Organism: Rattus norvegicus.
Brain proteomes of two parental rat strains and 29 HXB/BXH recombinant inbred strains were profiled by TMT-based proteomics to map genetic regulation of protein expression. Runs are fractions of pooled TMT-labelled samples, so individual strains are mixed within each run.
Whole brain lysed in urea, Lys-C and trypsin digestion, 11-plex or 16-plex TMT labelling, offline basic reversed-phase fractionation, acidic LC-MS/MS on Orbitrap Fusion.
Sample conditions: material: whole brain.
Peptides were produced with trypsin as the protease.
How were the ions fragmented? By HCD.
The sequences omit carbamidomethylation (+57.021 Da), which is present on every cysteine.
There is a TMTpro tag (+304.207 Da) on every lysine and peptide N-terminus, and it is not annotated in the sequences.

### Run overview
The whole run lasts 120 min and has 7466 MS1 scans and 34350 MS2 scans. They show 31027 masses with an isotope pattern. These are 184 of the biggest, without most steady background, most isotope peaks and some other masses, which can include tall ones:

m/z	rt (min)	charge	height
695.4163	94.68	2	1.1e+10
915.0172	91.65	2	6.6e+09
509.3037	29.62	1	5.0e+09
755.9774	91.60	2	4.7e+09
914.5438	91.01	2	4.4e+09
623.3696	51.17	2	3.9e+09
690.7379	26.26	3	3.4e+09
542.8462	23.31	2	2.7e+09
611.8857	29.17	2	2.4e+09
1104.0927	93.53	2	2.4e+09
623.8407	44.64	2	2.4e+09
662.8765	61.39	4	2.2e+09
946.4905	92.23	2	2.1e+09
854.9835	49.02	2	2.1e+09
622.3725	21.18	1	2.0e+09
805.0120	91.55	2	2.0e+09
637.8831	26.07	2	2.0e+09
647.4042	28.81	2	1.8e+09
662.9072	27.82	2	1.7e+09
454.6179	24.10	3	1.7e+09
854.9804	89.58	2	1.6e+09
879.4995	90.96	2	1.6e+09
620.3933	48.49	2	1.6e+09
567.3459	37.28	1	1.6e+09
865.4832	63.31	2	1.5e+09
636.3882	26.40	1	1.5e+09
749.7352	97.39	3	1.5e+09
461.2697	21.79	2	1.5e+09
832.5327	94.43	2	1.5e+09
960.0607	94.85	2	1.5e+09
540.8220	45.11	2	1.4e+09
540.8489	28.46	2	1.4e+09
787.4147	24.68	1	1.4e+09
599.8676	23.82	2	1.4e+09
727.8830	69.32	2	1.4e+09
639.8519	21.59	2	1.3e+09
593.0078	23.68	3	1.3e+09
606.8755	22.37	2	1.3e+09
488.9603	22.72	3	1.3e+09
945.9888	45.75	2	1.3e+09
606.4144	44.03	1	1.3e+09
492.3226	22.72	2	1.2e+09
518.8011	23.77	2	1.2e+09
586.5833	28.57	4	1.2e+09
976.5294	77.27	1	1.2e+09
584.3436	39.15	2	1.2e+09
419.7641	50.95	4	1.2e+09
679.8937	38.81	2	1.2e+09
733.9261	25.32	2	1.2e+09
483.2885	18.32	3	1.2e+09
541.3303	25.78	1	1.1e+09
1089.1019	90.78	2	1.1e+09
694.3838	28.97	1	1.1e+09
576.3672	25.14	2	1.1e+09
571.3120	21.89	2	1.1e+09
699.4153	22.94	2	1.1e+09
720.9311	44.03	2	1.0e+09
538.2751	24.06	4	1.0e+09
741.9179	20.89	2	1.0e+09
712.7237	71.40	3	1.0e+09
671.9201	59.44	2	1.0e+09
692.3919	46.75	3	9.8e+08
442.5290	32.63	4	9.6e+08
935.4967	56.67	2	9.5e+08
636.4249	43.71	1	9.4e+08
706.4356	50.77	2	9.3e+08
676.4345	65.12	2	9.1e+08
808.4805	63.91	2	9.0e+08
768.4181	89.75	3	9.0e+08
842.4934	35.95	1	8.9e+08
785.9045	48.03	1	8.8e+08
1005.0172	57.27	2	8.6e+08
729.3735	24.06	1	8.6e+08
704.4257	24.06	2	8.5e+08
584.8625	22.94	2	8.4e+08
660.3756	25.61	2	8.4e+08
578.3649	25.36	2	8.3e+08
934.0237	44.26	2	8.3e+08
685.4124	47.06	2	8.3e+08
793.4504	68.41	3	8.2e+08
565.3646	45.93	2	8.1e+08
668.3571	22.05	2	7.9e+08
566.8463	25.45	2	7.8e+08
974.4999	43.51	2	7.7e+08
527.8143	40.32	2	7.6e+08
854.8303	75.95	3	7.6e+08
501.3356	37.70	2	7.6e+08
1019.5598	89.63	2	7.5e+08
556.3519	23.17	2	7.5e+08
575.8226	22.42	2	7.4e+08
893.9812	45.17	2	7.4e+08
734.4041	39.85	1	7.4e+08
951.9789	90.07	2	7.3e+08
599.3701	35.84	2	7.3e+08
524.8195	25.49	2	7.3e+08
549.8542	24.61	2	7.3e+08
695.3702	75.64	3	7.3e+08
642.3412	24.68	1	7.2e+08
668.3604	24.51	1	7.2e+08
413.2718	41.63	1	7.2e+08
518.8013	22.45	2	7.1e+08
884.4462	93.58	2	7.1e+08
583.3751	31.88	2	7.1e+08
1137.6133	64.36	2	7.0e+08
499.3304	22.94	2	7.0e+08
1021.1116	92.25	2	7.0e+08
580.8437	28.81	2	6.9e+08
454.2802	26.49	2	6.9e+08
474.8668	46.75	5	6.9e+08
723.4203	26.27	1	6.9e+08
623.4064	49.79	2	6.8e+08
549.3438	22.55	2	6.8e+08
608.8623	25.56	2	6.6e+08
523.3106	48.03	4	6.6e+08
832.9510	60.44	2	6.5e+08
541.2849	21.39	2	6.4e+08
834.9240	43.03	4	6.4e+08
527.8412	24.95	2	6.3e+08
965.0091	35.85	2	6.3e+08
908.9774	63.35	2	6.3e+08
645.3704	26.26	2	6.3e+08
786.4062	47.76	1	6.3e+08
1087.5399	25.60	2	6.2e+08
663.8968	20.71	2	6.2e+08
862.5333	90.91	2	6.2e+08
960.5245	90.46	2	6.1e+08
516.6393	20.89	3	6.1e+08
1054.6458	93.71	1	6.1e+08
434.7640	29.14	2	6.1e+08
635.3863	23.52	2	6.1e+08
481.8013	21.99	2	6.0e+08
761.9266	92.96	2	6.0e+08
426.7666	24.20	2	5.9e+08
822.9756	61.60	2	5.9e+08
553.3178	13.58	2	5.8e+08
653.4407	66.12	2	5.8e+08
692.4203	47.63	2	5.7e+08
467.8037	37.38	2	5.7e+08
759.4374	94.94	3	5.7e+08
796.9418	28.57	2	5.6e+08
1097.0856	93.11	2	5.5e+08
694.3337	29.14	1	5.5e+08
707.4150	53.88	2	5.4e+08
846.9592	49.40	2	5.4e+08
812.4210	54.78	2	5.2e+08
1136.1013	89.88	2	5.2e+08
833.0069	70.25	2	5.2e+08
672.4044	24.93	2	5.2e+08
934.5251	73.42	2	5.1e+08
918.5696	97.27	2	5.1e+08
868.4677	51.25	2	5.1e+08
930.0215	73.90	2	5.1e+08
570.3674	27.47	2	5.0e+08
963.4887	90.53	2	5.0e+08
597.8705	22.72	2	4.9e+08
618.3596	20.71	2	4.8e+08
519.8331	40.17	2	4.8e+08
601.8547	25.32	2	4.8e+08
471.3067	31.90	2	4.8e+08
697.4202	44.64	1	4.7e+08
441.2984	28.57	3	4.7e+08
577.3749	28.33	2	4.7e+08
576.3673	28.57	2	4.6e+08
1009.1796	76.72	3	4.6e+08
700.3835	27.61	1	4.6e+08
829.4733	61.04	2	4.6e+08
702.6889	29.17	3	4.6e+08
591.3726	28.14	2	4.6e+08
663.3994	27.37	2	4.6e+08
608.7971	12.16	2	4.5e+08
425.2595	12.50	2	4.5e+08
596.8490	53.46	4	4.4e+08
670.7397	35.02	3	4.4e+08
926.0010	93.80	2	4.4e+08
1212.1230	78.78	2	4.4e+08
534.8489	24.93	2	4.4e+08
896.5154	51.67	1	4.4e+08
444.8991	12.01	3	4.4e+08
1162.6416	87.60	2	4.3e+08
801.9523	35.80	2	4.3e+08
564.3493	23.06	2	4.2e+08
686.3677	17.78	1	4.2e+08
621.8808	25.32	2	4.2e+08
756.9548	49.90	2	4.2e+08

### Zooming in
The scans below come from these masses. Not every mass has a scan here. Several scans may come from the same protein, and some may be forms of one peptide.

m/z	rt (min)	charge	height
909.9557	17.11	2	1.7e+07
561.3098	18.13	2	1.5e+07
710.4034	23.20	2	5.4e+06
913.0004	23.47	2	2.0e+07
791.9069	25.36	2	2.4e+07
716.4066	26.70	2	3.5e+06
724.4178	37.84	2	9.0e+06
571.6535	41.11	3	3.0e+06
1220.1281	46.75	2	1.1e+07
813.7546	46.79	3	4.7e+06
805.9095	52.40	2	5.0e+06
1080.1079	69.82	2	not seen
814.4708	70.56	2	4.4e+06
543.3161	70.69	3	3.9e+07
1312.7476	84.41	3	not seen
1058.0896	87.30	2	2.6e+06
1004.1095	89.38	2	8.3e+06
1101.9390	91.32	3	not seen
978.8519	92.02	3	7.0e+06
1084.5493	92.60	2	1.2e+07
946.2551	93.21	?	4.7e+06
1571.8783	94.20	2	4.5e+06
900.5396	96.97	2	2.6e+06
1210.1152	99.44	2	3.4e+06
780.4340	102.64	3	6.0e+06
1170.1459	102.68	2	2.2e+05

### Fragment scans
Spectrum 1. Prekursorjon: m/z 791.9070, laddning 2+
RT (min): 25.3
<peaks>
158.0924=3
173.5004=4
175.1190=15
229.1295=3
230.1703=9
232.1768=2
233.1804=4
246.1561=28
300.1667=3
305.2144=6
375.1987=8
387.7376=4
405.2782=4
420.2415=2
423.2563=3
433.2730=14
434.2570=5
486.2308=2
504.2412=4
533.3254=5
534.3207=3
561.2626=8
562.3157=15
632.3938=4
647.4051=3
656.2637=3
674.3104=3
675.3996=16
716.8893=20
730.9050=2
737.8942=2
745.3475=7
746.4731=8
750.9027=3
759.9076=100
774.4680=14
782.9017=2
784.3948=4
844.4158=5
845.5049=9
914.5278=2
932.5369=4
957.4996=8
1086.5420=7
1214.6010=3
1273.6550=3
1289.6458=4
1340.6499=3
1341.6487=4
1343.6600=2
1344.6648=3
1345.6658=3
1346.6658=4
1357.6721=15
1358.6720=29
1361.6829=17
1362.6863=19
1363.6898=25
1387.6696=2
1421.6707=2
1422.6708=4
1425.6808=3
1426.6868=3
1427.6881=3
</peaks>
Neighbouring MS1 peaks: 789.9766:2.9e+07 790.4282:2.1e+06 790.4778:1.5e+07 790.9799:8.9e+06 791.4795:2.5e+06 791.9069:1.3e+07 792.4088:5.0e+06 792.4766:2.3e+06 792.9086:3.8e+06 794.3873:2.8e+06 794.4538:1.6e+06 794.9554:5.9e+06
First choice: QELVASM(ox)EEAR
Estimated confidence: 99%
Peak identities: y1-NH3 at 158.0924; y1 at 175.1190; y2-NH3 at 229.1295; y2 at 246.1561; tag ion at 305.2144; y3 at 375.1987; a1 at 405.2782; b1 at 433.2730; y4-H2O at 486.2308; y4 at 504.2412; a2 at 534.3207; b2 at 562.3157; a3 at 647.4051; y6-CH4SO at 674.3104; b3 at 675.3996; y7-CH4SO at 745.3475; a4 at 746.4731; p-CH4SO^2+ at 759.9076; b4 at 774.4680; p-H2O^2+ at 782.9017; y8-CH4SO at 844.4158; b5 at 845.5049; b6-H2O at 914.5278; b6 at 932.5369; y9-CH4SO at 957.4996; y10-CH4SO at 1086.5420; b9-CH4SO at 1273.6550

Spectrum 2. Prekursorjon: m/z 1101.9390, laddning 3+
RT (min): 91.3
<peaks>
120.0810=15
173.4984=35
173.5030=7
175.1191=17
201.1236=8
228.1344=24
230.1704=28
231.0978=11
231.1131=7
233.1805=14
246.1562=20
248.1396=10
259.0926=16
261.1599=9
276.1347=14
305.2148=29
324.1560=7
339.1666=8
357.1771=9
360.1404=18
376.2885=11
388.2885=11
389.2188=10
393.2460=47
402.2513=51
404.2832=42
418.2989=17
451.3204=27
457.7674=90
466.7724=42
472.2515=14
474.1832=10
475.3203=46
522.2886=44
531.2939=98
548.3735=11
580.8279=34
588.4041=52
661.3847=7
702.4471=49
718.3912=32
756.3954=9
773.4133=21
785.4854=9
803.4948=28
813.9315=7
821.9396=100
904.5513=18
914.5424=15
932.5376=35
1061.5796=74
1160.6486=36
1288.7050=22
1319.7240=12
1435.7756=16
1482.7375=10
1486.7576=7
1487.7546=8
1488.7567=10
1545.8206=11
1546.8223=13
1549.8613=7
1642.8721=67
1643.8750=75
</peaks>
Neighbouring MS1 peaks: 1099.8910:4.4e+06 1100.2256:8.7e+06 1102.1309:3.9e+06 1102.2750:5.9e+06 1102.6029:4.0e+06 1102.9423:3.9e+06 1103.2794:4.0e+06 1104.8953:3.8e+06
First choice: VAINTEEVQFLIPPESQAEKPEAR
Estimated confidence: 99%
Peak identities: immonium F at 120.0810; y1 at 175.1191; internal IN at 228.1344; internal TE at 231.0978; y2 at 246.1562; internal QF-CO at 248.1396; internal EE at 259.0926; internal FL at 261.1599; internal QF at 276.1347; tag ion at 305.2148; internal PPE at 324.1560; internal EVQ-H2O at 339.1666; internal EVQ at 357.1771; internal TEE at 360.1404; a1 at 376.2885; internal QFL at 389.2188; b1 at 404.2832; y4 at 472.2515; internal NTEE at 474.1832; b2 at 475.3203; b3 at 588.4041; b4 at 702.4471; y11^2+ at 773.4133; b5-H2O at 785.4854; b5 at 803.4948; y12^2+ at 821.9396; y5 at 904.5513; b6 at 932.5376; b7 at 1061.5796; b8 at 1160.6486; b9 at 1288.7050; y9 at 1319.7240; b10 at 1435.7756; y11 at 1545.8206; y11 isotope at 1546.8223; y12 at 1642.8721; y12 isotope at 1643.8750

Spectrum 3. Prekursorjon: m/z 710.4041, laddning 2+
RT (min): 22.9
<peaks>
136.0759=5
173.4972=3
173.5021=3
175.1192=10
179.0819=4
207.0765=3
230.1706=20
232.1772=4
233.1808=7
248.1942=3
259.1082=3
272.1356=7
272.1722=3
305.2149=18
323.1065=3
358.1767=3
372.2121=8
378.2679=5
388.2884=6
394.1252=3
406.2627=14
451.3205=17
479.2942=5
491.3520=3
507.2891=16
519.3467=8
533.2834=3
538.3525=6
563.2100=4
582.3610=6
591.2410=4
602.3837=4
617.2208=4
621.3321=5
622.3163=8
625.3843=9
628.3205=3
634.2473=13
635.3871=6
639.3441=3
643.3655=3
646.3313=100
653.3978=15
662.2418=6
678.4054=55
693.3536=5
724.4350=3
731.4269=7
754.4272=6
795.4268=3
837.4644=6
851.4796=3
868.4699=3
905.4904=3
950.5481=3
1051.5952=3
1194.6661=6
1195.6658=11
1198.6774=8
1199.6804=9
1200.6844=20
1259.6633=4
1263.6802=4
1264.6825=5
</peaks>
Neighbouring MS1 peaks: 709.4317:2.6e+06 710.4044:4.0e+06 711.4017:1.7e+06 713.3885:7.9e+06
First choice: TLM(ox)ESSK
Estimated confidence: 90%
Peak identities: tag ion at 305.2149; a1 at 378.2679; b1 at 406.2627; y1 at 451.3205; a2 at 491.3520; b2 at 519.3467; y2 at 538.3525; b3-CH4SO at 602.3837; y3 at 625.3843; p-CH4SO^2+ at 678.4054; b4-CH4SO at 731.4269; y4 at 754.4272; b4 at 795.4268; y5-CH4SO at 837.4644; b6-CH4SO at 905.4904; y6-CH4SO at 950.5481

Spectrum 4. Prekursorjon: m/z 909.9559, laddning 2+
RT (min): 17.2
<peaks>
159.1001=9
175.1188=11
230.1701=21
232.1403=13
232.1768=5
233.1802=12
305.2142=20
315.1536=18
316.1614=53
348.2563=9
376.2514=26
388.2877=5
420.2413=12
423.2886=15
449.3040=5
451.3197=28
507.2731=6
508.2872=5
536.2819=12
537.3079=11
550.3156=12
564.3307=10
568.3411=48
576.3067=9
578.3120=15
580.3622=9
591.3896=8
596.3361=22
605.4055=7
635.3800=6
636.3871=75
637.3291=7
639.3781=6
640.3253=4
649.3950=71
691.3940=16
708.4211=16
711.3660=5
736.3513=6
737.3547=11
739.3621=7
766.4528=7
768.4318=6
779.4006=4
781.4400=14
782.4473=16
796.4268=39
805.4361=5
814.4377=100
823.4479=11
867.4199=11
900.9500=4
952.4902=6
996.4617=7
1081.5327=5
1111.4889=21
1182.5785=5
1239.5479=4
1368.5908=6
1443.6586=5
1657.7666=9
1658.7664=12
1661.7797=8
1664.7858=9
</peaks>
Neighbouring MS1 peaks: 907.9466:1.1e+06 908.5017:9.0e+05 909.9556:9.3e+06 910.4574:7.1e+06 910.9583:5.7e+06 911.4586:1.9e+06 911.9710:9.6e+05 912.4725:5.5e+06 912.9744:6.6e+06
First choice: ACTTEEDQEK
Estimated confidence: 99%
Peak identities: tag ion at 305.2142; a1 at 348.2563; b1 at 376.2514; y1 at 451.3197; a2 at 508.2872; b2 at 536.2819; y2 at 580.3622; b3 at 637.3291; y3-NH3 at 691.3940; y3 at 708.4211; y4-H2O at 805.4361; y4 at 823.4479; b5 at 867.4199; p-H2O^2+ at 900.9500; y5 at 952.4902; b6 at 996.4617; y6 at 1081.5327; b7 at 1111.4889; y7 at 1182.5785; b8 at 1239.5479; b9 at 1368.5908; y9 at 1443.6586

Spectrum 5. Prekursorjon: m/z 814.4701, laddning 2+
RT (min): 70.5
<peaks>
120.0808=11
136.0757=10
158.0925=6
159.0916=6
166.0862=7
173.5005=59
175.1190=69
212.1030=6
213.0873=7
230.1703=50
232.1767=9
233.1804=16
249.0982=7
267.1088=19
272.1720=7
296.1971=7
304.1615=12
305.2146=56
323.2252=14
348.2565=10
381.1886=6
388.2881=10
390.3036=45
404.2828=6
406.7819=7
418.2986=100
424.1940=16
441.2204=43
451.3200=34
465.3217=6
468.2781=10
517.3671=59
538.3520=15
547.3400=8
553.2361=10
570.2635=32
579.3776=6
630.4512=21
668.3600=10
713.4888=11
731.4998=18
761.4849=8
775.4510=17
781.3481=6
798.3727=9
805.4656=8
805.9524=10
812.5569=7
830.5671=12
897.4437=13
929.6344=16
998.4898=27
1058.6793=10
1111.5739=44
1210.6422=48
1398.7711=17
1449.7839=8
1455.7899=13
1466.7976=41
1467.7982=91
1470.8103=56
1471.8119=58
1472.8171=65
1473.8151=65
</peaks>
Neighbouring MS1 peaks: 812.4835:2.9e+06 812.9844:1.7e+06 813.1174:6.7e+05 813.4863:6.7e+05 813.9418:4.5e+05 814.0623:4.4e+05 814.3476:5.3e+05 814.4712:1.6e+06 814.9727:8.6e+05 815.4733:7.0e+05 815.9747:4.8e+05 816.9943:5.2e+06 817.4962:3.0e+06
First choice: IVITVVEEHER
Estimated confidence: 99%
Peak identities: y1-NH3 at 158.0925; y1 at 175.1190; internal EH-H2O at 249.0982; internal EH at 267.1088; y2 at 304.1615; tag ion at 305.2146; a1 at 390.3036; b1 at 418.2986; y3-NH3 at 424.1940; y3 at 441.2204; b2 at 517.3671; y4-NH3 at 553.2361; y4 at 570.2635; b3 at 630.4512; b4-H2O at 713.4888; b4 at 731.4998; y6-NH3 at 781.3481; y6 at 798.3727; p-H2O^2+ at 805.4656; p-NH3^2+ at 805.9524; b5-H2O at 812.5569; b5 at 830.5671; y7 at 897.4437; b6 at 929.6344; y8 at 998.4898; b7 at 1058.6793; y9 at 1111.5739; y10 at 1210.6422

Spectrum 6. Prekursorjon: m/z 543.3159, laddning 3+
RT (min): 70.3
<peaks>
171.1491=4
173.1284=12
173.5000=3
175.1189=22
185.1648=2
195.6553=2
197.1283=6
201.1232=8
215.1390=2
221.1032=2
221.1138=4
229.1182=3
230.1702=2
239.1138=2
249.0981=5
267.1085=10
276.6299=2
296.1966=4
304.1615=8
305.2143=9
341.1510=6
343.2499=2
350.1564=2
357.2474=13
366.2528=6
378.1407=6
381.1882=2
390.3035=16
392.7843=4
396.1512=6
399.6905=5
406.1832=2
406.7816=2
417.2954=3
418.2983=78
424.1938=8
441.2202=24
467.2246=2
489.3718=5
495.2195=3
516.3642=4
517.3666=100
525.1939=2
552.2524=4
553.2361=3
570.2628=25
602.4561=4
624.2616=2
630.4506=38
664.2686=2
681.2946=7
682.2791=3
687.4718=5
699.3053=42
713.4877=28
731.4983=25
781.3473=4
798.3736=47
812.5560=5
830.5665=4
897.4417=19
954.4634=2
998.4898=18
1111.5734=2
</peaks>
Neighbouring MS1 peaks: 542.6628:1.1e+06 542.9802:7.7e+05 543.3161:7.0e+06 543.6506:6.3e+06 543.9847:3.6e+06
Same neutral mass as scan 5, in a different charge state and at about the same time. The peaks in common include scan 5's y1, y2, y3, y4, y6, y7, y8 and y9.
First choice: IVITVVEEHER
Estimated confidence: 99%
Peak identities: internal TV-CO at 173.1284; y1 at 175.1189; internal IT-H2O at 197.1283; internal TV at 201.1232; internal IT at 215.1390; y3^2+ at 221.1138; internal VE at 229.1182; internal EH-CO at 239.1138; internal EH-H2O at 249.0981; internal EH at 267.1085; y4-H2O^2+ at 276.6299; y2 at 304.1615; tag ion at 305.2143; y5-H2O^2+ at 341.1510; y5^2+ at 350.1564; internal EEH-H2O at 378.1407; a1 at 390.3035; internal EEH at 396.1512; y6^2+ at 399.6905; b1 at 418.2983; y3-NH3 at 424.1938; y3 at 441.2202; a2 at 489.3718; internal VEEH at 495.2195; b2 at 517.3666; internal EEHE at 525.1939; y4-H2O at 552.2524; y4-NH3 at 553.2361; y4 at 570.2628; a3 at 602.4561; b3 at 630.4506; y5-H2O at 681.2946; y5-NH3 at 682.2791; y5 at 699.3053; b4-H2O at 713.4877; b4 at 731.4983; y6-NH3 at 781.3473; y6 at 798.3736; b5-H2O at 812.5560; b5 at 830.5665; y7 at 897.4417; y8 at 998.4898; y9 at 1111.5734

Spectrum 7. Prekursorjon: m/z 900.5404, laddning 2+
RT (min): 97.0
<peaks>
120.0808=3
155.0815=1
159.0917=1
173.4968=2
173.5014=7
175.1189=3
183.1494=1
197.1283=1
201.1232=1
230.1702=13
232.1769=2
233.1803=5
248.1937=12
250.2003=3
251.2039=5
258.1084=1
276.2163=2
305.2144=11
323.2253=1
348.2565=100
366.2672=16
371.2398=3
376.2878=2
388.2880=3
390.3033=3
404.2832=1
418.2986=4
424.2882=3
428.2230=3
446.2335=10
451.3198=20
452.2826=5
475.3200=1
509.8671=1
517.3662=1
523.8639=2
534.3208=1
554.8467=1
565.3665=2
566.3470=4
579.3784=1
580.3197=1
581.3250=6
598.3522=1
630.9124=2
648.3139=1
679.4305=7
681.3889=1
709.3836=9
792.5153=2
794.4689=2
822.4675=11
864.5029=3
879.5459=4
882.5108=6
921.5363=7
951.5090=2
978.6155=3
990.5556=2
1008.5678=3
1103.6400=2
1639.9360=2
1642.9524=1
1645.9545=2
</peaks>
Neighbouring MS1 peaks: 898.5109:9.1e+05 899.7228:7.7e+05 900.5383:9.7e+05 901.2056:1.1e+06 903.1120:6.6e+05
First choice: FEQIVSILDK
Estimated confidence: 99%
Peak identities: immonium F at 120.0808; tag ion at 305.2144; a1 at 424.2882; y1 at 451.3198; b1 at 452.2826; y2 at 566.3470; b2 at 581.3250; y3 at 679.4305; a3 at 681.3889; b3 at 709.3836; y4 at 792.5153; a4 at 794.4689; b4 at 822.4675; y5 at 879.5459; b5 at 921.5363; y6 at 978.6155; b6-H2O at 990.5556; b6 at 1008.5678; b7-H2O at 1103.6400

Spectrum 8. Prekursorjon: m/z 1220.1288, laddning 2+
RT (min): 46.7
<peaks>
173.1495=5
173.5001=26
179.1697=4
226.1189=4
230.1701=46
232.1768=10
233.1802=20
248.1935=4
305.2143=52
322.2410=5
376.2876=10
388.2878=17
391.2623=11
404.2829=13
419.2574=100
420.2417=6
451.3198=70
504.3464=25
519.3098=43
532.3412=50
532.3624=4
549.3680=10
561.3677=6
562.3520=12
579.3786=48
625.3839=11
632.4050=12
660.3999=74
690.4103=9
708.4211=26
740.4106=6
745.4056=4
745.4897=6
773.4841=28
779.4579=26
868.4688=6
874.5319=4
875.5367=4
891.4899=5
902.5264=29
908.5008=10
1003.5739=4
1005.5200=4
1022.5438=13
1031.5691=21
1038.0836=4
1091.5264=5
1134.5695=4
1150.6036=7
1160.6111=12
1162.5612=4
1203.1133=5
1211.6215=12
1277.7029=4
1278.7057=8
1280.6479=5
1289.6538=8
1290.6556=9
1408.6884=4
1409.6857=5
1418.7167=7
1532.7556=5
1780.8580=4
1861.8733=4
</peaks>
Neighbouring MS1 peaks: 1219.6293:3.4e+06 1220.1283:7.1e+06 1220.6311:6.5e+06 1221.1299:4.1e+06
First choice: NLQLEEEEQNEAEQK
Estimated confidence: 99%
Peak identities: tag ion at 305.2143; a1 at 391.2623; b1 at 419.2574; y1 at 451.3198; a2 at 504.3464; b2 at 532.3412; y2-H2O at 561.3677; y2-NH3 at 562.3520; y2 at 579.3786; a3 at 632.4050; b3 at 660.3999; y3-H2O at 690.4103; y3 at 708.4211; a4 at 745.4897; b4 at 773.4841; y4 at 779.4579; a5 at 874.5319; a5 isotope at 875.5367; b5 at 902.5264; y5 at 908.5008; a6 at 1003.5739; y6-NH3 at 1005.5200; y6 at 1022.5438; b6 at 1031.5691; y7 at 1150.6036; b7 at 1160.6111; p-NH3^2+ at 1211.6215; b8 at 1289.6538; b8 isotope at 1290.6556; y9 at 1408.6884; y9 isotope at 1409.6857

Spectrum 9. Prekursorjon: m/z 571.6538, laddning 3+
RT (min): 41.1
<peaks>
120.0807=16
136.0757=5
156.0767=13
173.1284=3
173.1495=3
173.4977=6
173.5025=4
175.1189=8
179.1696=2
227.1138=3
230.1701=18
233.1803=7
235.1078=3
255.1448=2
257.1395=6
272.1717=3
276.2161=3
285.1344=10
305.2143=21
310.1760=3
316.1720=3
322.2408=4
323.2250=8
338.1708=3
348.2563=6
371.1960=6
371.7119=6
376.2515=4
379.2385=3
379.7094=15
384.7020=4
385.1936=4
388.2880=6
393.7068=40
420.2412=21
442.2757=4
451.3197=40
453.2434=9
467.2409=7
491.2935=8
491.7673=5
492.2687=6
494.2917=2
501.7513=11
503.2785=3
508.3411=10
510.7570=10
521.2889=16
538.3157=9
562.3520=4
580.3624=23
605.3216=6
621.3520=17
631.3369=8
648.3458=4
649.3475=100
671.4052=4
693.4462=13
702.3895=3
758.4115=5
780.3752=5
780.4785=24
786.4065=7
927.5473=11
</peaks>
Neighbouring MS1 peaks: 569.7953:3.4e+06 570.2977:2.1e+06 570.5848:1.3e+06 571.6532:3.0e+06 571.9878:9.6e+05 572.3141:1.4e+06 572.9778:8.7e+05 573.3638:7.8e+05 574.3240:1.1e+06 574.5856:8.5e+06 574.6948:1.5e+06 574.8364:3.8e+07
First choice: DTQHFSLEK
Estimated confidence: 99%
Peak identities: immonium F at 120.0807; internal FS at 235.1078; internal HF-CO at 257.1395; internal HF at 285.1344; tag ion at 305.2143; b4-H2O^2+ at 384.7020; b4-NH3^2+ at 385.1936; b4^2+ at 393.7068; b1 at 420.2412; y1 at 451.3197; b5^2+ at 467.2409; b6-H2O^2+ at 501.7513; b2-H2O at 503.2785; b6^2+ at 510.7570; b2 at 521.2889; y2-H2O at 562.3520; y2 at 580.3624; a3 at 621.3520; b3-H2O at 631.3369; b3 at 649.3475; y3 at 693.4462; a4 at 758.4115; y4 at 780.4785; b4 at 786.4065; y5 at 927.5473

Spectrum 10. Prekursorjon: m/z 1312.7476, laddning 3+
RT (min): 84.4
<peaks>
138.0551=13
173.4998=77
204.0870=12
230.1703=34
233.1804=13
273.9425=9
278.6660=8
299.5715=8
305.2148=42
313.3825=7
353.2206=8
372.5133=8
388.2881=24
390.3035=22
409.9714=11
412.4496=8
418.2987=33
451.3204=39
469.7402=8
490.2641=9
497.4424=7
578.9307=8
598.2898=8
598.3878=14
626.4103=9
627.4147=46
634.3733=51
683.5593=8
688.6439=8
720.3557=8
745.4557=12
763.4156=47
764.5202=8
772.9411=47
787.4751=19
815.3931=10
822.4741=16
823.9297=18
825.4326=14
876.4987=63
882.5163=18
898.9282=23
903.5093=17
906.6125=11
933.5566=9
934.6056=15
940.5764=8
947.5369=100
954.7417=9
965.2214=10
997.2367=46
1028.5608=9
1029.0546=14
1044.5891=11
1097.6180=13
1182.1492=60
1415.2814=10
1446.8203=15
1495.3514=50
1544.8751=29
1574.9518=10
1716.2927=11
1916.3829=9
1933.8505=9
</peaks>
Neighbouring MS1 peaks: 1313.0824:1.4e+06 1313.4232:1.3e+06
First choice: LTDELAPPKPPLPEGEVPPPRPPPPEEK
Estimated confidence: 90%
Peak identities: tag ion at 305.2148; a1 at 390.3035; b1 at 418.2987; y1 at 451.3204; internal PPK at 627.4147; b3 at 634.3733; b4 at 763.4156; y11^2+ at 772.9411; b9^2+ at 787.4751; y12^2+ at 822.4741; b5 at 876.4987; y5 at 903.5093; internal PPKPPL at 934.6056; b6 at 947.5369; y16^2+ at 1028.5608; y16^2+ isotope at 1029.0546; b7 at 1044.5891; y7 at 1097.6180; y19^2+ at 1182.1492; y21^2+ at 1446.8203; y22^2+ at 1495.3514; y11 at 1544.8751

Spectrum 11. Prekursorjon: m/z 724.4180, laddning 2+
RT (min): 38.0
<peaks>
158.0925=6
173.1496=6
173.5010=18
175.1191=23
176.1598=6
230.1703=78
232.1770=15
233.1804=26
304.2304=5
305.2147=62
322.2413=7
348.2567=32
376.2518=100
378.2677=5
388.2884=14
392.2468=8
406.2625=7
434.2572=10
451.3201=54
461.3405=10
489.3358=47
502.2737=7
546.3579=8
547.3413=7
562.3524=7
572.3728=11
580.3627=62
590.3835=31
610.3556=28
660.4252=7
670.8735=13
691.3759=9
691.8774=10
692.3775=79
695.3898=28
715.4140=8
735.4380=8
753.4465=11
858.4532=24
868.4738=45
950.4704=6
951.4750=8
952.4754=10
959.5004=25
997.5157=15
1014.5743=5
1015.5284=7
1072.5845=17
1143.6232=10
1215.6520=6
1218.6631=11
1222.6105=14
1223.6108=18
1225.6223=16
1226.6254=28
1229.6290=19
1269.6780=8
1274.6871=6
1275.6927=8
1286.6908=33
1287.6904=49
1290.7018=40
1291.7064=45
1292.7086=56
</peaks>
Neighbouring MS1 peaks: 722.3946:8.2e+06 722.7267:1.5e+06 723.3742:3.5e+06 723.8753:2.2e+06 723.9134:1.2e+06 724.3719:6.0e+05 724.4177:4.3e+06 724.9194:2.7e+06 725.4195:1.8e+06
First choice: ALTYDEK
Estimated confidence: 99%
Peak identities: tag ion at 305.2147; a1 at 348.2567; b1 at 376.2518; y1 at 451.3201; a2 at 461.3405; b2 at 489.3358; y2-H2O at 562.3524; b3-H2O at 572.3728; y2 at 580.3627; b3 at 590.3835; y3 at 695.3898; p-H2O^2+ at 715.4140; b4-H2O at 735.4380; b4 at 753.4465; y4 at 858.4532; b5 at 868.4738; y5 at 959.5004; b6 at 997.5157; y6 at 1072.5845

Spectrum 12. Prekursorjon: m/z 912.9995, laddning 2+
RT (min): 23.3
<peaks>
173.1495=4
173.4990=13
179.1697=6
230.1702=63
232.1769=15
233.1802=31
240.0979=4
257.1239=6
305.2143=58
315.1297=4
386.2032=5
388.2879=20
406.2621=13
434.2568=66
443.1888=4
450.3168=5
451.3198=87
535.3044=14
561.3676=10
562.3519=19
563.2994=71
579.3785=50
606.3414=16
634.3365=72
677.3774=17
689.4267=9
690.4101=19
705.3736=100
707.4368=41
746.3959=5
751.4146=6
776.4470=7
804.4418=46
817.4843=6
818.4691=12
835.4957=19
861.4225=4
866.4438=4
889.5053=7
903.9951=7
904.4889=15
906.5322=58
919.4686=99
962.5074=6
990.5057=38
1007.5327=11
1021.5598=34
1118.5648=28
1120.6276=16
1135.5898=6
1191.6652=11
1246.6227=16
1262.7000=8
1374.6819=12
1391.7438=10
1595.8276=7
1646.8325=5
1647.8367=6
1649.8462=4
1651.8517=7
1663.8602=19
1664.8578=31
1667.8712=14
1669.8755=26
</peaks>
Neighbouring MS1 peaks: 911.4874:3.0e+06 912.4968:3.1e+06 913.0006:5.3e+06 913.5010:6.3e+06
First choice: EEAAVDAQQQK
Estimated confidence: 99%
Peak identities: internal QQ at 257.1239; tag ion at 305.2143; internal DAQ at 315.1297; a1 at 406.2621; b1 at 434.2568; internal DAQQ at 443.1888; y1 at 451.3198; a2 at 535.3044; y2-H2O at 561.3676; y2-NH3 at 562.3519; b2 at 563.2994; y2 at 579.3785; a3 at 606.3414; b3 at 634.3365; a4 at 677.3774; y3-H2O at 689.4267; y3-NH3 at 690.4101; b4 at 705.3736; y3 at 707.4368; a5 at 776.4470; b5 at 804.4418; y4-H2O at 817.4843; y4-NH3 at 818.4691; y4 at 835.4957; y5-NH3 at 889.5053; p-H2O^2+ at 903.9951; p-NH3^2+ at 904.4889; y5 at 906.5322; b6 at 919.4686; a7 at 962.5074; b7 at 990.5057; y6 at 1021.5598; b8 at 1118.5648; y7 at 1120.6276; y8 at 1191.6652; b9 at 1246.6227; y9 at 1262.7000; b10 at 1374.6819; y10 at 1391.7438

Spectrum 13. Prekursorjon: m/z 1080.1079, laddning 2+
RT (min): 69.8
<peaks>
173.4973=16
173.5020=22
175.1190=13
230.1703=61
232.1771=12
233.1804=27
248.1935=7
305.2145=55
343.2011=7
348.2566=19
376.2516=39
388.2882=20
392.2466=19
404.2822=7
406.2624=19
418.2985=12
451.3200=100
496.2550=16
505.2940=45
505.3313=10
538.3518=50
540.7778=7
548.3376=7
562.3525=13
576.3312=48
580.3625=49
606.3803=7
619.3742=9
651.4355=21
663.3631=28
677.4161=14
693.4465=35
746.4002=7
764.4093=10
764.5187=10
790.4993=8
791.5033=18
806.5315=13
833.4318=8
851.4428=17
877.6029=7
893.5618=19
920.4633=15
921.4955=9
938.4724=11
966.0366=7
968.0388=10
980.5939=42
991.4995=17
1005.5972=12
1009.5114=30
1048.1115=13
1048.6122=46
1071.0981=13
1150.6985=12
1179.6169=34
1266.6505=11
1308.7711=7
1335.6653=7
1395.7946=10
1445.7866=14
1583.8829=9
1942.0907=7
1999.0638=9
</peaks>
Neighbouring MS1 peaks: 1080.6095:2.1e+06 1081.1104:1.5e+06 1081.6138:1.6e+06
First choice: AEASTSSAAVSSLIEK
Estimated confidence: 99%
Peak identities: tag ion at 305.2145; a1 at 348.2566; b1 at 376.2516; y1 at 451.3200; b2 at 505.2940; a3 at 548.3376; y2-H2O at 562.3525; b3 at 576.3312; y2 at 580.3625; b4 at 663.3631; y3 at 693.4465; b5-H2O at 746.4002; b5 at 764.4093; y4 at 806.5315; b6-H2O at 833.4318; b6 at 851.4428; y5 at 893.5618; b7-H2O at 920.4633; b7 at 938.4724; y6 at 980.5939; b8-H2O at 991.4995; b8 at 1009.5114; p-H2O^2+ at 1071.0981; y8 at 1150.6985; b10 at 1179.6169; b11 at 1266.6505; y10 at 1308.7711; b12-H2O at 1335.6653; y11 at 1395.7946; y13 at 1583.8829

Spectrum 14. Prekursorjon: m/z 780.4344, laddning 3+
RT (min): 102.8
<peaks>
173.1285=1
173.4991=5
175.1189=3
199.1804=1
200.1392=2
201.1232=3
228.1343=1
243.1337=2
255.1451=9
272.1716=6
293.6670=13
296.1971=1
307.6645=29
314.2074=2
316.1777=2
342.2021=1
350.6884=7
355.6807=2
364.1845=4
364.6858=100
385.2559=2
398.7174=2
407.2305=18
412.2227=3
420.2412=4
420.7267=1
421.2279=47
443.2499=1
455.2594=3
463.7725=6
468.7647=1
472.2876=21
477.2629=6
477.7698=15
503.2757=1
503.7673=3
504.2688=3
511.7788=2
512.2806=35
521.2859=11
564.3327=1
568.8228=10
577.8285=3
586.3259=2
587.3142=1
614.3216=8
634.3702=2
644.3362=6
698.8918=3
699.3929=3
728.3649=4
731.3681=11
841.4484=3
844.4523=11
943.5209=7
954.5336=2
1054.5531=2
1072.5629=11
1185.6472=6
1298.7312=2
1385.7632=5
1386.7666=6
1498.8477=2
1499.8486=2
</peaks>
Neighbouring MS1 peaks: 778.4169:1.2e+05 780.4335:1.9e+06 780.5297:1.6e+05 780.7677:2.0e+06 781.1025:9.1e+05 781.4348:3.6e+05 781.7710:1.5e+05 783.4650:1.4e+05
First choice: DGHNLISLLEVLSGDSLPR
Estimated confidence: 99%
Peak identities: internal IS-CO at 173.1285; y1 at 175.1189; internal IS at 201.1232; y4-NH3^2+ at 228.1343; internal LE at 243.1337; y2-NH3 at 255.1451; y2 at 272.1716; internal LIS-H2O at 296.1971; b3^2+ at 307.6645; internal LIS at 314.2074; internal LEV at 342.2021; b4-H2O^2+ at 355.6807; b4^2+ at 364.6858; y3 at 385.2559; b5-H2O^2+ at 412.2227; b1 at 420.2412; b5^2+ at 421.2279; internal SLLE at 443.2499; y4-NH3 at 455.2594; b6-H2O^2+ at 468.7647; y4 at 472.2876; b2 at 477.2629; b6^2+ at 477.7698; b7-H2O^2+ at 512.2806; b7^2+ at 521.2859; b8-H2O^2+ at 568.8228; b8^2+ at 577.8285; a3 at 586.3259; y5 at 587.3142; b3 at 614.3216; b9^2+ at 634.3702; y6 at 644.3362; b10^2+ at 698.8918; b10^2+ isotope at 699.3929; b4 at 728.3649; y7 at 731.3681; b5 at 841.4484; y8 at 844.4523; y9 at 943.5209; b6 at 954.5336; y10-H2O at 1054.5531; y10 at 1072.5629; y11 at 1185.6472; y12 at 1298.7312; y13 at 1385.7632; y13 isotope at 1386.7666; y14 at 1498.8477; y14 isotope at 1499.8486

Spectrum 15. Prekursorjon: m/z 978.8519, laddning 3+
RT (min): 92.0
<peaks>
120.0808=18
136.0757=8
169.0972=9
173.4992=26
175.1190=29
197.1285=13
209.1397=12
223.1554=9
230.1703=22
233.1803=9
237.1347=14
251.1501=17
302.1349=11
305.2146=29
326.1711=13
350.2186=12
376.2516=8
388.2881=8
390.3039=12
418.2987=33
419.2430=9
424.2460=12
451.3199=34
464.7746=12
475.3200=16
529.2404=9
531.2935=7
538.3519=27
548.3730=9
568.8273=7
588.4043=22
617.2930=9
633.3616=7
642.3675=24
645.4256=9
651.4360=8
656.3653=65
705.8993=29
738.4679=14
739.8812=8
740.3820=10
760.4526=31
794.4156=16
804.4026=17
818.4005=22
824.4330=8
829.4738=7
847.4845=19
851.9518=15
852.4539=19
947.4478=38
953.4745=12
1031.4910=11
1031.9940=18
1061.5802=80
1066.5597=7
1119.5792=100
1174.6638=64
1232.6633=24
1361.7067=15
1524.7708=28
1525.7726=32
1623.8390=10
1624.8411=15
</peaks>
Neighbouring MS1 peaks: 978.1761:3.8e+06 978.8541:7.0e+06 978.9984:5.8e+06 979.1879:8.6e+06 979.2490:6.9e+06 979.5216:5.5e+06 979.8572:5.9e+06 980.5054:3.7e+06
First choice: LGLGDSVDLHVYEIPVEYQTVQR
Estimated confidence: 99%
Peak identities: immonium Y at 136.0757; y1 at 175.1190; internal PV at 197.1285; internal HV-CO at 209.1397; internal LH-CO at 223.1554; internal HV at 237.1347; internal LH at 251.1501; internal DSV at 302.1349; tag ion at 305.2146; internal PVE at 326.1711; internal LHV at 350.2186; a1 at 390.3039; b1 at 418.2987; b2 at 475.3200; internal HVYE at 529.2404; b3 at 588.4043; internal PVEYQ at 617.2930; b4 at 645.4256; b10^2+ at 656.3653; b11^2+ at 705.8993; b5 at 760.4526; y6 at 794.4156; b6-H2O at 829.4738; b6 at 847.4845; b13^2+ at 851.9518; b13^2+ isotope at 852.4539; b8 at 1061.5802; y9 at 1119.5792; b9 at 1174.6638; y10 at 1232.6633; y11 at 1361.7067; y12 at 1524.7708; y12 isotope at 1525.7726; y13 at 1623.8390; y13 isotope at 1624.8411

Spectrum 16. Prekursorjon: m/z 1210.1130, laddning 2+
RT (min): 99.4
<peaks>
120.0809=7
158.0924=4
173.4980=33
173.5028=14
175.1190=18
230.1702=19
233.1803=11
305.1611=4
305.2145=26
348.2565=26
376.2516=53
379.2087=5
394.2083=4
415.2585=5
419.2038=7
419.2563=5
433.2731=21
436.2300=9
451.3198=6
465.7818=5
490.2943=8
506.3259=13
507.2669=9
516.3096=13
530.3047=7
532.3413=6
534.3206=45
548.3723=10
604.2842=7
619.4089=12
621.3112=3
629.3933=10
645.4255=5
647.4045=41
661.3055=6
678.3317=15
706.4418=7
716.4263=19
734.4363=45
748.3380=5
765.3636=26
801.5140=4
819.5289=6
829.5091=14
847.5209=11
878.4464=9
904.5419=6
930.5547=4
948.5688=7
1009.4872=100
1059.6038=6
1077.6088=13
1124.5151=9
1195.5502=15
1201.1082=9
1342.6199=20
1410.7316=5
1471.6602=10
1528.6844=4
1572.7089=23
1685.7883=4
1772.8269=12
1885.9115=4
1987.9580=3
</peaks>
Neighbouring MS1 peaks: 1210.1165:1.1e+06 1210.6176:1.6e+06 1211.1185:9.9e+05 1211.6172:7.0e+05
First choice: AGTLSITEFADMLSGNAGGFR
Estimated confidence: 99%
Peak identities: immonium F at 120.0809; y1-NH3 at 158.0924; y1 at 175.1190; y2-NH3 at 305.1611; tag ion at 305.2145; a1 at 348.2565; b1 at 376.2516; y3 at 379.2087; b2-H2O at 415.2585; y4-NH3 at 419.2038; b2 at 433.2731; y4 at 436.2300; a3 at 506.3259; y5 at 507.2669; b3-H2O at 516.3096; b3 at 534.3206; y6-NH3 at 604.2842; a4 at 619.4089; y6 at 621.3112; b4-H2O at 629.3933; b4 at 647.4045; y7-NH3 at 661.3055; y7 at 678.3317; a5 at 706.4418; b5-H2O at 716.4263; b5 at 734.4363; y8-NH3 at 748.3380; y8 at 765.3636; a6 at 819.5289; b6-H2O at 829.5091; b6 at 847.5209; y9 at 878.4464; b7-H2O at 930.5547; b7 at 948.5688; y10 at 1009.4872; b8-H2O at 1059.6038; b8 at 1077.6088; y11 at 1124.5151; y12 at 1195.5502; p-H2O^2+ at 1201.1082; y13 at 1342.6199; b11 at 1410.7316; y14 at 1471.6602; y15 at 1572.7089; y16 at 1685.7883; y17 at 1772.8269; y18 at 1885.9115

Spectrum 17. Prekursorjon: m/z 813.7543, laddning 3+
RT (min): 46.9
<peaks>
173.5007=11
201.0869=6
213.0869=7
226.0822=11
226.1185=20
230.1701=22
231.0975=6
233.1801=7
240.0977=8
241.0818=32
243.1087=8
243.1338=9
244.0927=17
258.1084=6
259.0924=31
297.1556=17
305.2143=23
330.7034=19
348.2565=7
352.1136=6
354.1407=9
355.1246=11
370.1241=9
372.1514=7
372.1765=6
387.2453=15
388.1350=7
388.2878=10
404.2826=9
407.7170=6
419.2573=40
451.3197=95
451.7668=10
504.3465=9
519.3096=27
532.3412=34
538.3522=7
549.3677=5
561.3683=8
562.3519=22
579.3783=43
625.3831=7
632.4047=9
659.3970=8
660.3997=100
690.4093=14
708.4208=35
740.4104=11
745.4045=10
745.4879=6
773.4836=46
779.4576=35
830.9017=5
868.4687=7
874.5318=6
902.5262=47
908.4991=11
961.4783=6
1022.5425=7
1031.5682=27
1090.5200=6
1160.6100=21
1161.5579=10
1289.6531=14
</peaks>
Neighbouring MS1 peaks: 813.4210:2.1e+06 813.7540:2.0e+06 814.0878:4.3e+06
The same neutral mass as scan 8, at another charge and at about the same time. Shared peaks include scan 8's b7, b8, y1, y2, y3, y4, y5 and y6.
First choice: NLQLEEEEQNEAEQK
Estimated confidence: 99%
Peak identities: internal EA at 201.0869; internal NE-H2O at 226.0822; internal EE-CO at 231.0975; internal EQ-H2O at 240.0977; internal EE-H2O at 241.0818; internal QN at 243.1087; internal LE at 243.1338; internal NE at 244.0927; internal EQ at 258.1084; internal EE at 259.0924; tag ion at 305.2143; internal EQN-H2O at 354.1407; internal EEE-H2O at 370.1241; internal EQN at 372.1514; internal LEE at 372.1765; internal EEE at 388.1350; b1 at 419.2573; y1 at 451.3197; a2 at 504.3465; b2 at 532.3412; y2-H2O at 561.3683; y2-NH3 at 562.3519; y2 at 579.3783; a3 at 632.4047; b3 at 660.3997; y3-H2O at 690.4093; y3 at 708.4208; a4 at 745.4879; b4 at 773.4836; y4 at 779.4576; a5 at 874.5318; b5 at 902.5262; y5 at 908.4991; y6 at 1022.5425; b6 at 1031.5682; b7 at 1160.6100; b8 at 1289.6531

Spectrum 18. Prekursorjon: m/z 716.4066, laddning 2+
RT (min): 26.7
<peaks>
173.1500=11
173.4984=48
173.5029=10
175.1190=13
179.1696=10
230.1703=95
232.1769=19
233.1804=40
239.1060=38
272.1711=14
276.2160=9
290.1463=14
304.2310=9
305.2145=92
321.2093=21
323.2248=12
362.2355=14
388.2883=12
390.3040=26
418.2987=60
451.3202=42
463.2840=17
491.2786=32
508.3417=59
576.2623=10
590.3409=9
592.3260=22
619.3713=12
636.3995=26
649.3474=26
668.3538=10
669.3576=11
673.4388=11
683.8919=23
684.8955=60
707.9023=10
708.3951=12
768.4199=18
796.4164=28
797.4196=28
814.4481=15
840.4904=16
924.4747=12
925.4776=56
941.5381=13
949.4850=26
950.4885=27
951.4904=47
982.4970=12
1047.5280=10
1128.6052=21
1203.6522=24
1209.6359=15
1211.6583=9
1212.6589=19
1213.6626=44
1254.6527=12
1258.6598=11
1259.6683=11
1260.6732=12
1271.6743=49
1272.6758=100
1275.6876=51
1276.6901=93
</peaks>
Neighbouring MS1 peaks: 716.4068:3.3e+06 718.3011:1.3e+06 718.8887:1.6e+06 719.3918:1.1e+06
First choice: GETGFQGK
Estimated confidence: 99%
Peak identities: tag ion at 305.2145; b1 at 362.2355; y1 at 451.3202; a2 at 463.2840; b2 at 491.2786; y2 at 508.3417; b3 at 592.3260; y3-NH3 at 619.3713; y3 at 636.3995; b4 at 649.3474; a5 at 768.4199; b5 at 796.4164; b5 isotope at 797.4196; y5 at 840.4904; b6 at 924.4747; y6 at 941.5381

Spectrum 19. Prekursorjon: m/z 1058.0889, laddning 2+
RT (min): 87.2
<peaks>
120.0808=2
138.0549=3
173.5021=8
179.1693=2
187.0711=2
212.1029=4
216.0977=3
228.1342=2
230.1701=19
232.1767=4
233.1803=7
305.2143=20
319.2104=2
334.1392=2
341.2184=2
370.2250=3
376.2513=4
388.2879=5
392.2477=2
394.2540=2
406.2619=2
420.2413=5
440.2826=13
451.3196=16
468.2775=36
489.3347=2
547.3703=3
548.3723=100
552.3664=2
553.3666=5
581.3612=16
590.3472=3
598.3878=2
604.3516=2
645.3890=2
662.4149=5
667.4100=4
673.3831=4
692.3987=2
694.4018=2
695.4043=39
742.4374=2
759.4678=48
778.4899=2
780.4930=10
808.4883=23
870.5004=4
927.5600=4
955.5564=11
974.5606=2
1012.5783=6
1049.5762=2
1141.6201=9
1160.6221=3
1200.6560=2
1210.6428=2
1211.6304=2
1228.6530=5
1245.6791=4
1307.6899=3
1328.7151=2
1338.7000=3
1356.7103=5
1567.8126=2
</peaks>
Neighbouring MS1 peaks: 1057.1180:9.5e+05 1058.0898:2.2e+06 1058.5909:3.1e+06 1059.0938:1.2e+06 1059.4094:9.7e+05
First choice: YLNIFGESQPNPK
Estimated confidence: 99%
Peak identities: immonium F at 120.0808; internal GE at 187.0711; internal PN at 212.1029; internal SQ at 216.0977; internal LN at 228.1342; tag ion at 305.2143; internal FGE at 334.1392; internal LNI at 341.2184; a1 at 440.2826; y1 at 451.3196; b1 at 468.2775; y2 at 548.3723; a2 at 553.3666; b2 at 581.3612; y3-NH3 at 645.3890; y3 at 662.4149; a3 at 667.4100; b3 at 695.4043; y4-NH3 at 742.4374; y4 at 759.4678; a4 at 780.4930; b4 at 808.4883; y5-NH3 at 870.5004; a5 at 927.5600; b5 at 955.5564; y6 at 974.5606; b6 at 1012.5783; p-NH3^2+ at 1049.5762; b7 at 1141.6201; y8 at 1160.6221; a8 at 1200.6560; b8-H2O at 1210.6428; b8-NH3 at 1211.6304; b8 at 1228.6530; y9 at 1307.6899; a9 at 1328.7151; b9-H2O at 1338.7000; b9 at 1356.7103; b11 at 1567.8126

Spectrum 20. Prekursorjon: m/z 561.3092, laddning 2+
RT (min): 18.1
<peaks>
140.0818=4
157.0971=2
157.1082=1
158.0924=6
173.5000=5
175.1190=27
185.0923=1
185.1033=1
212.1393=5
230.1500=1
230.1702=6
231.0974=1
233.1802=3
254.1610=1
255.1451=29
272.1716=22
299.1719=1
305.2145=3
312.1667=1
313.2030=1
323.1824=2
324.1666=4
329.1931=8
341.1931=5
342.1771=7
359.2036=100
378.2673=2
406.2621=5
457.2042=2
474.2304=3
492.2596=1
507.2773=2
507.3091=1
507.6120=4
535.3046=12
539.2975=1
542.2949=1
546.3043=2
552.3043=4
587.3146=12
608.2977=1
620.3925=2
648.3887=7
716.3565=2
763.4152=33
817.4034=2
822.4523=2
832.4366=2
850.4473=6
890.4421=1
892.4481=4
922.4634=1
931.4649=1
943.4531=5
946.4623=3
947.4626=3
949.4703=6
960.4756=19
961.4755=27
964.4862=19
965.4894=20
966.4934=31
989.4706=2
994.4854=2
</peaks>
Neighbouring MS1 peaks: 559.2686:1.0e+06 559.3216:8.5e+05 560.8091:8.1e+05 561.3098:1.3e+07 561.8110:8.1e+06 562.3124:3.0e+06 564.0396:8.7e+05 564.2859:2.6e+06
First choice: TELDSPR
Estimated confidence: 99%
Peak identities: internal SP-CO at 157.0971; y1-H2O at 157.1082; y1-NH3 at 158.0924; y1 at 175.1190; internal SP at 185.0923; y2-H2O at 254.1610; y2-NH3 at 255.1451; y2 at 272.1716; tag ion at 305.2145; y3-H2O at 341.1931; y3-NH3 at 342.1771; y3 at 359.2036; a1 at 378.2673; b1 at 406.2621; y4-NH3 at 457.2042; y4 at 474.2304; a2 at 507.3091; b2 at 535.3046; p-H2O^2+ at 552.3043; y5 at 587.3146; a3 at 620.3925; b3 at 648.3887; y6 at 716.3565; b4 at 763.4152; a5 at 822.4523; b5-H2O at 832.4366; b5 at 850.4473

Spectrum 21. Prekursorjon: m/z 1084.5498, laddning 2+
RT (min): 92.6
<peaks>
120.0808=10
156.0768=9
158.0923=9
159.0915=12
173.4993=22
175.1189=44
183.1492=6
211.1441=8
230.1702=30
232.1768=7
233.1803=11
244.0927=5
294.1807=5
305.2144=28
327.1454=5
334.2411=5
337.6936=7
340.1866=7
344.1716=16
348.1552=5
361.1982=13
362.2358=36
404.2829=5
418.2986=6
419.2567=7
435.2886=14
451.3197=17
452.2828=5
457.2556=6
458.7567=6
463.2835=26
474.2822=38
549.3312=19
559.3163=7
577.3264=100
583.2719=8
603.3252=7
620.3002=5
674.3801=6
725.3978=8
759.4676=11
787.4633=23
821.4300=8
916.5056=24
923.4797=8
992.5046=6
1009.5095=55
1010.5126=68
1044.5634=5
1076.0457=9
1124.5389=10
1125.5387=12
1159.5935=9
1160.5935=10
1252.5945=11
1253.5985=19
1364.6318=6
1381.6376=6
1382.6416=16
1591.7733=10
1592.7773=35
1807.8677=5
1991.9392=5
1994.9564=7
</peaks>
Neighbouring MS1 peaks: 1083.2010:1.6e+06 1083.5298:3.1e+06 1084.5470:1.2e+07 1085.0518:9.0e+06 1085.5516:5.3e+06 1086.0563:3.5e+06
First choice: GTNPLEQDSTFAELWR
Estimated confidence: 99%
Peak identities: immonium F at 120.0808; y1-NH3 at 158.0923; immonium W at 159.0915; y1 at 175.1189; internal PL-CO at 183.1492; internal PL at 211.1441; internal QD at 244.0927; tag ion at 305.2144; a1 at 334.2411; internal PLE at 340.1866; y2-NH3 at 344.1716; internal FAE at 348.1552; y2 at 361.1982; b1 at 362.2358; a2 at 435.2886; y3-NH3 at 457.2556; b2 at 463.2835; y3 at 474.2822; a3 at 549.3312; b3-H2O at 559.3163; b3 at 577.3264; internal PLEQD at 583.2719; y4 at 603.3252; b4 at 674.3801; a5 at 759.4676; b5 at 787.4633; y6 at 821.4300; b6 at 916.5056; y8 at 1009.5095; y8 isotope at 1010.5126; b7 at 1044.5634; p-NH3^2+ at 1076.0457; y9 at 1124.5389; y9 isotope at 1125.5387; b8 at 1159.5935; b8 isotope at 1160.5935; y10 at 1252.5945; y11 at 1381.6376; y13 at 1591.7733

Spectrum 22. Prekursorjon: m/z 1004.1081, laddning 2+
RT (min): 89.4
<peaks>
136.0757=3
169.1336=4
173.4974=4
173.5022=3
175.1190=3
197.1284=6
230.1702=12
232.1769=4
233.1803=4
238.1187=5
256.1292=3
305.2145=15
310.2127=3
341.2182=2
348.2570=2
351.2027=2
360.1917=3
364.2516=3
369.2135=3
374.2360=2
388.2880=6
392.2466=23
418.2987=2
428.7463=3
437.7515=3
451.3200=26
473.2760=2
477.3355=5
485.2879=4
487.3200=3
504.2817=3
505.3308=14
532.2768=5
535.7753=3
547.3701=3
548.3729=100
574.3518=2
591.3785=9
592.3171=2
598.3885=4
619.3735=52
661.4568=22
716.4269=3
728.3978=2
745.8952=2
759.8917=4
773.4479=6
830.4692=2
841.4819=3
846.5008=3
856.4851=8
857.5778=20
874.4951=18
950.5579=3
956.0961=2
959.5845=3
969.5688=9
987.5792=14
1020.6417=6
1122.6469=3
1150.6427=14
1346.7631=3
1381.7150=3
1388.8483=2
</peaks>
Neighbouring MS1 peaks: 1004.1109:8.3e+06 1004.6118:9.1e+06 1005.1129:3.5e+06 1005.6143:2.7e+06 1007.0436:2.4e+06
First choice: SLNPGTIYPVLPK
Estimated confidence: 99%
Peak identities: immonium Y at 136.0757; internal PV-CO at 169.1336; internal PV at 197.1284; internal PGT-H2O at 238.1187; internal PGT at 256.1292; tag ion at 305.2145; internal PVL at 310.2127; internal YPV at 360.1917; a1 at 364.2516; internal PGTI at 369.2135; b1 at 392.2466; y1 at 451.3200; internal IYPV at 473.2760; a2 at 477.3355; b2-H2O at 487.3200; b2 at 505.3308; internal PGTIY at 532.2768; y2 at 548.3729; a3 at 591.3785; b3 at 619.3735; y3 at 661.4568; b4 at 716.4269; b5 at 773.4479; a6 at 846.5008; b6-H2O at 856.4851; y5 at 857.5778; b6 at 874.4951; a7 at 959.5845; b7-H2O at 969.5688; b7 at 987.5792; y6 at 1020.6417; a8 at 1122.6469; b8 at 1150.6427; b10 at 1346.7631; y10 at 1388.8483

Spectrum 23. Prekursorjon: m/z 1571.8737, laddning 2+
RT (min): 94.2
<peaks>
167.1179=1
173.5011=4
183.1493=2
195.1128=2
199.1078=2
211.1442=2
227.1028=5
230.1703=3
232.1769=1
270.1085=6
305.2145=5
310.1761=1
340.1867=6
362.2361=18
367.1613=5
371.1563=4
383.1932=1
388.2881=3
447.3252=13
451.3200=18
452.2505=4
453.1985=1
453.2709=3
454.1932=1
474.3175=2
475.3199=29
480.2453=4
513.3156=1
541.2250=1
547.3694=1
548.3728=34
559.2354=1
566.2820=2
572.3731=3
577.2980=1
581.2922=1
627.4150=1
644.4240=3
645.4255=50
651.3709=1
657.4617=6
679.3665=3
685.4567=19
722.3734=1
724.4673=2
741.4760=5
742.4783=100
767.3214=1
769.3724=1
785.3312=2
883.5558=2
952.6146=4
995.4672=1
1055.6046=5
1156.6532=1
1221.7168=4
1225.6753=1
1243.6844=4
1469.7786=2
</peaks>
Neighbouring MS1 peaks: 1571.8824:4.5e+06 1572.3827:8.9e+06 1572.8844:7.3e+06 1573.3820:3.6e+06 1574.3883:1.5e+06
First choice: GIPLPTGDTSPEPELLPGDPLPPPK
Estimated confidence: 99%
Peak identities: internal PP-CO at 167.1179; internal IP-CO at 183.1493; internal PP at 195.1128; internal PT at 199.1078; internal IP at 211.1442; internal PE at 227.1028; internal PGD at 270.1085; tag ion at 305.2145; internal PEL at 340.1867; b1 at 362.2361; internal PGDP at 367.1613; internal PTGD at 371.1563; internal LPGD at 383.1932; a2 at 447.3252; y1 at 451.3200; internal PEPE at 453.1985; internal PELL at 453.2709; b2 at 475.3199; internal PGDPL at 480.2453; y2 at 548.3728; internal PTGDTS at 559.2354; internal PEPEL at 566.2820; b3 at 572.3731; internal PGDPLP at 577.2980; internal PLPTGD at 581.2922; y3-H2O at 627.4150; y3 at 645.4255; a4 at 657.4617; internal PEPELL at 679.3665; b4 at 685.4567; y4-H2O at 724.4673; y4 at 742.4783; b6 at 883.5558; y6 at 952.6146; b8 at 1055.6046; b9 at 1156.6532; y9 at 1221.7168; b10-H2O at 1225.6753; b10 at 1243.6844; b12 at 1469.7786

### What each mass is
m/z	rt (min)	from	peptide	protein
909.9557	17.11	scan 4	ACTTEEDQEK	Gmps
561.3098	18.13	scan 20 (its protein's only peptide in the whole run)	TELDSPR	Tnr (rests on one peptide)
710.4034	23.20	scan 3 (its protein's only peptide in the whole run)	TLM(ox)ESSK	Ccdc90b (rests on one peptide)
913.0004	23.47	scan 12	EEAAVDAQQQK	Plec
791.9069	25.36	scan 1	QELVASM(ox)EEAR	Plec
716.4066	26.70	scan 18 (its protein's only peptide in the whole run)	GETGFQGK	Col5a1 (or a close relative) (rests on one peptide)
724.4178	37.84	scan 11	ALTYDEK	Tbcd
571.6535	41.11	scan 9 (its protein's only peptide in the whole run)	DTQHFSLEK	Xrcc4 (rests on one peptide)
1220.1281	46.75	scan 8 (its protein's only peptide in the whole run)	NLQLEEEEQNEAEQK	Nub1 (rests on one peptide)
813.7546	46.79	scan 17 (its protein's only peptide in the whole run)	NLQLEEEEQNEAEQK	Nub1 (rests on one peptide)
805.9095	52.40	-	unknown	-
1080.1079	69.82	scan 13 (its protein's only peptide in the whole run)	AEASTSSAAVSSLIEK	Fgd1 (rests on one peptide)
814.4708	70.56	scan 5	IVITVVEEHER	Plec
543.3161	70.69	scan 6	IVITVVEEHER	Plec
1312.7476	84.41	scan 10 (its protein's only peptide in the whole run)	LTDELAPPKPPLPEGEVPPPRPPPPEEK	Vcl (rests on one peptide)
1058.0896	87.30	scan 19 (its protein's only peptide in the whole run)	YLNIFGESQPNPK	Slc25a13 (rests on one peptide)
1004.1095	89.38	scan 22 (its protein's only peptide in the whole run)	SLNPGTIYPVLPK	Slc5a6 (rests on one peptide)
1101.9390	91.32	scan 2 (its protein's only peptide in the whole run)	VAINTEEVQFLIPPESQAEKPEAR	Ccdc32 (rests on one peptide)
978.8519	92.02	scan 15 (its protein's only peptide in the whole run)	LGLGDSVDLHVYEIPVEYQTVQR	Pgpep1 (rests on one peptide)
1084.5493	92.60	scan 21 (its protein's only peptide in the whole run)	GTNPLEQDSTFAELWR	Grid1 (rests on one peptide)
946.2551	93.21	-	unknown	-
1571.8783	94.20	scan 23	GIPLPTGDTSPEPELLPGDPLPPPK	Eif3g
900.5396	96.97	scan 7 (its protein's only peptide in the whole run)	FEQIVSILDK	Epha3 (rests on one peptide)
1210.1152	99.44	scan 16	AGTLSITEFADMLSGNAGGFR	Plec
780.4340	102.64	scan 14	DGHNLISLLEVLSGDSLPR	Plec
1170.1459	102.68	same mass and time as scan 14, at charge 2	DGHNLISLLEVLSGDSLPR	Plec

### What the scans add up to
- Scans 1, 5, 6, 12, 14 and 16: 5 peptides of Plectin (Plec, P30427). These scans cover residues 215-233, 1545-1555, 2686-2696, 3098-3108 and 4364-4384 of its 4687 residues.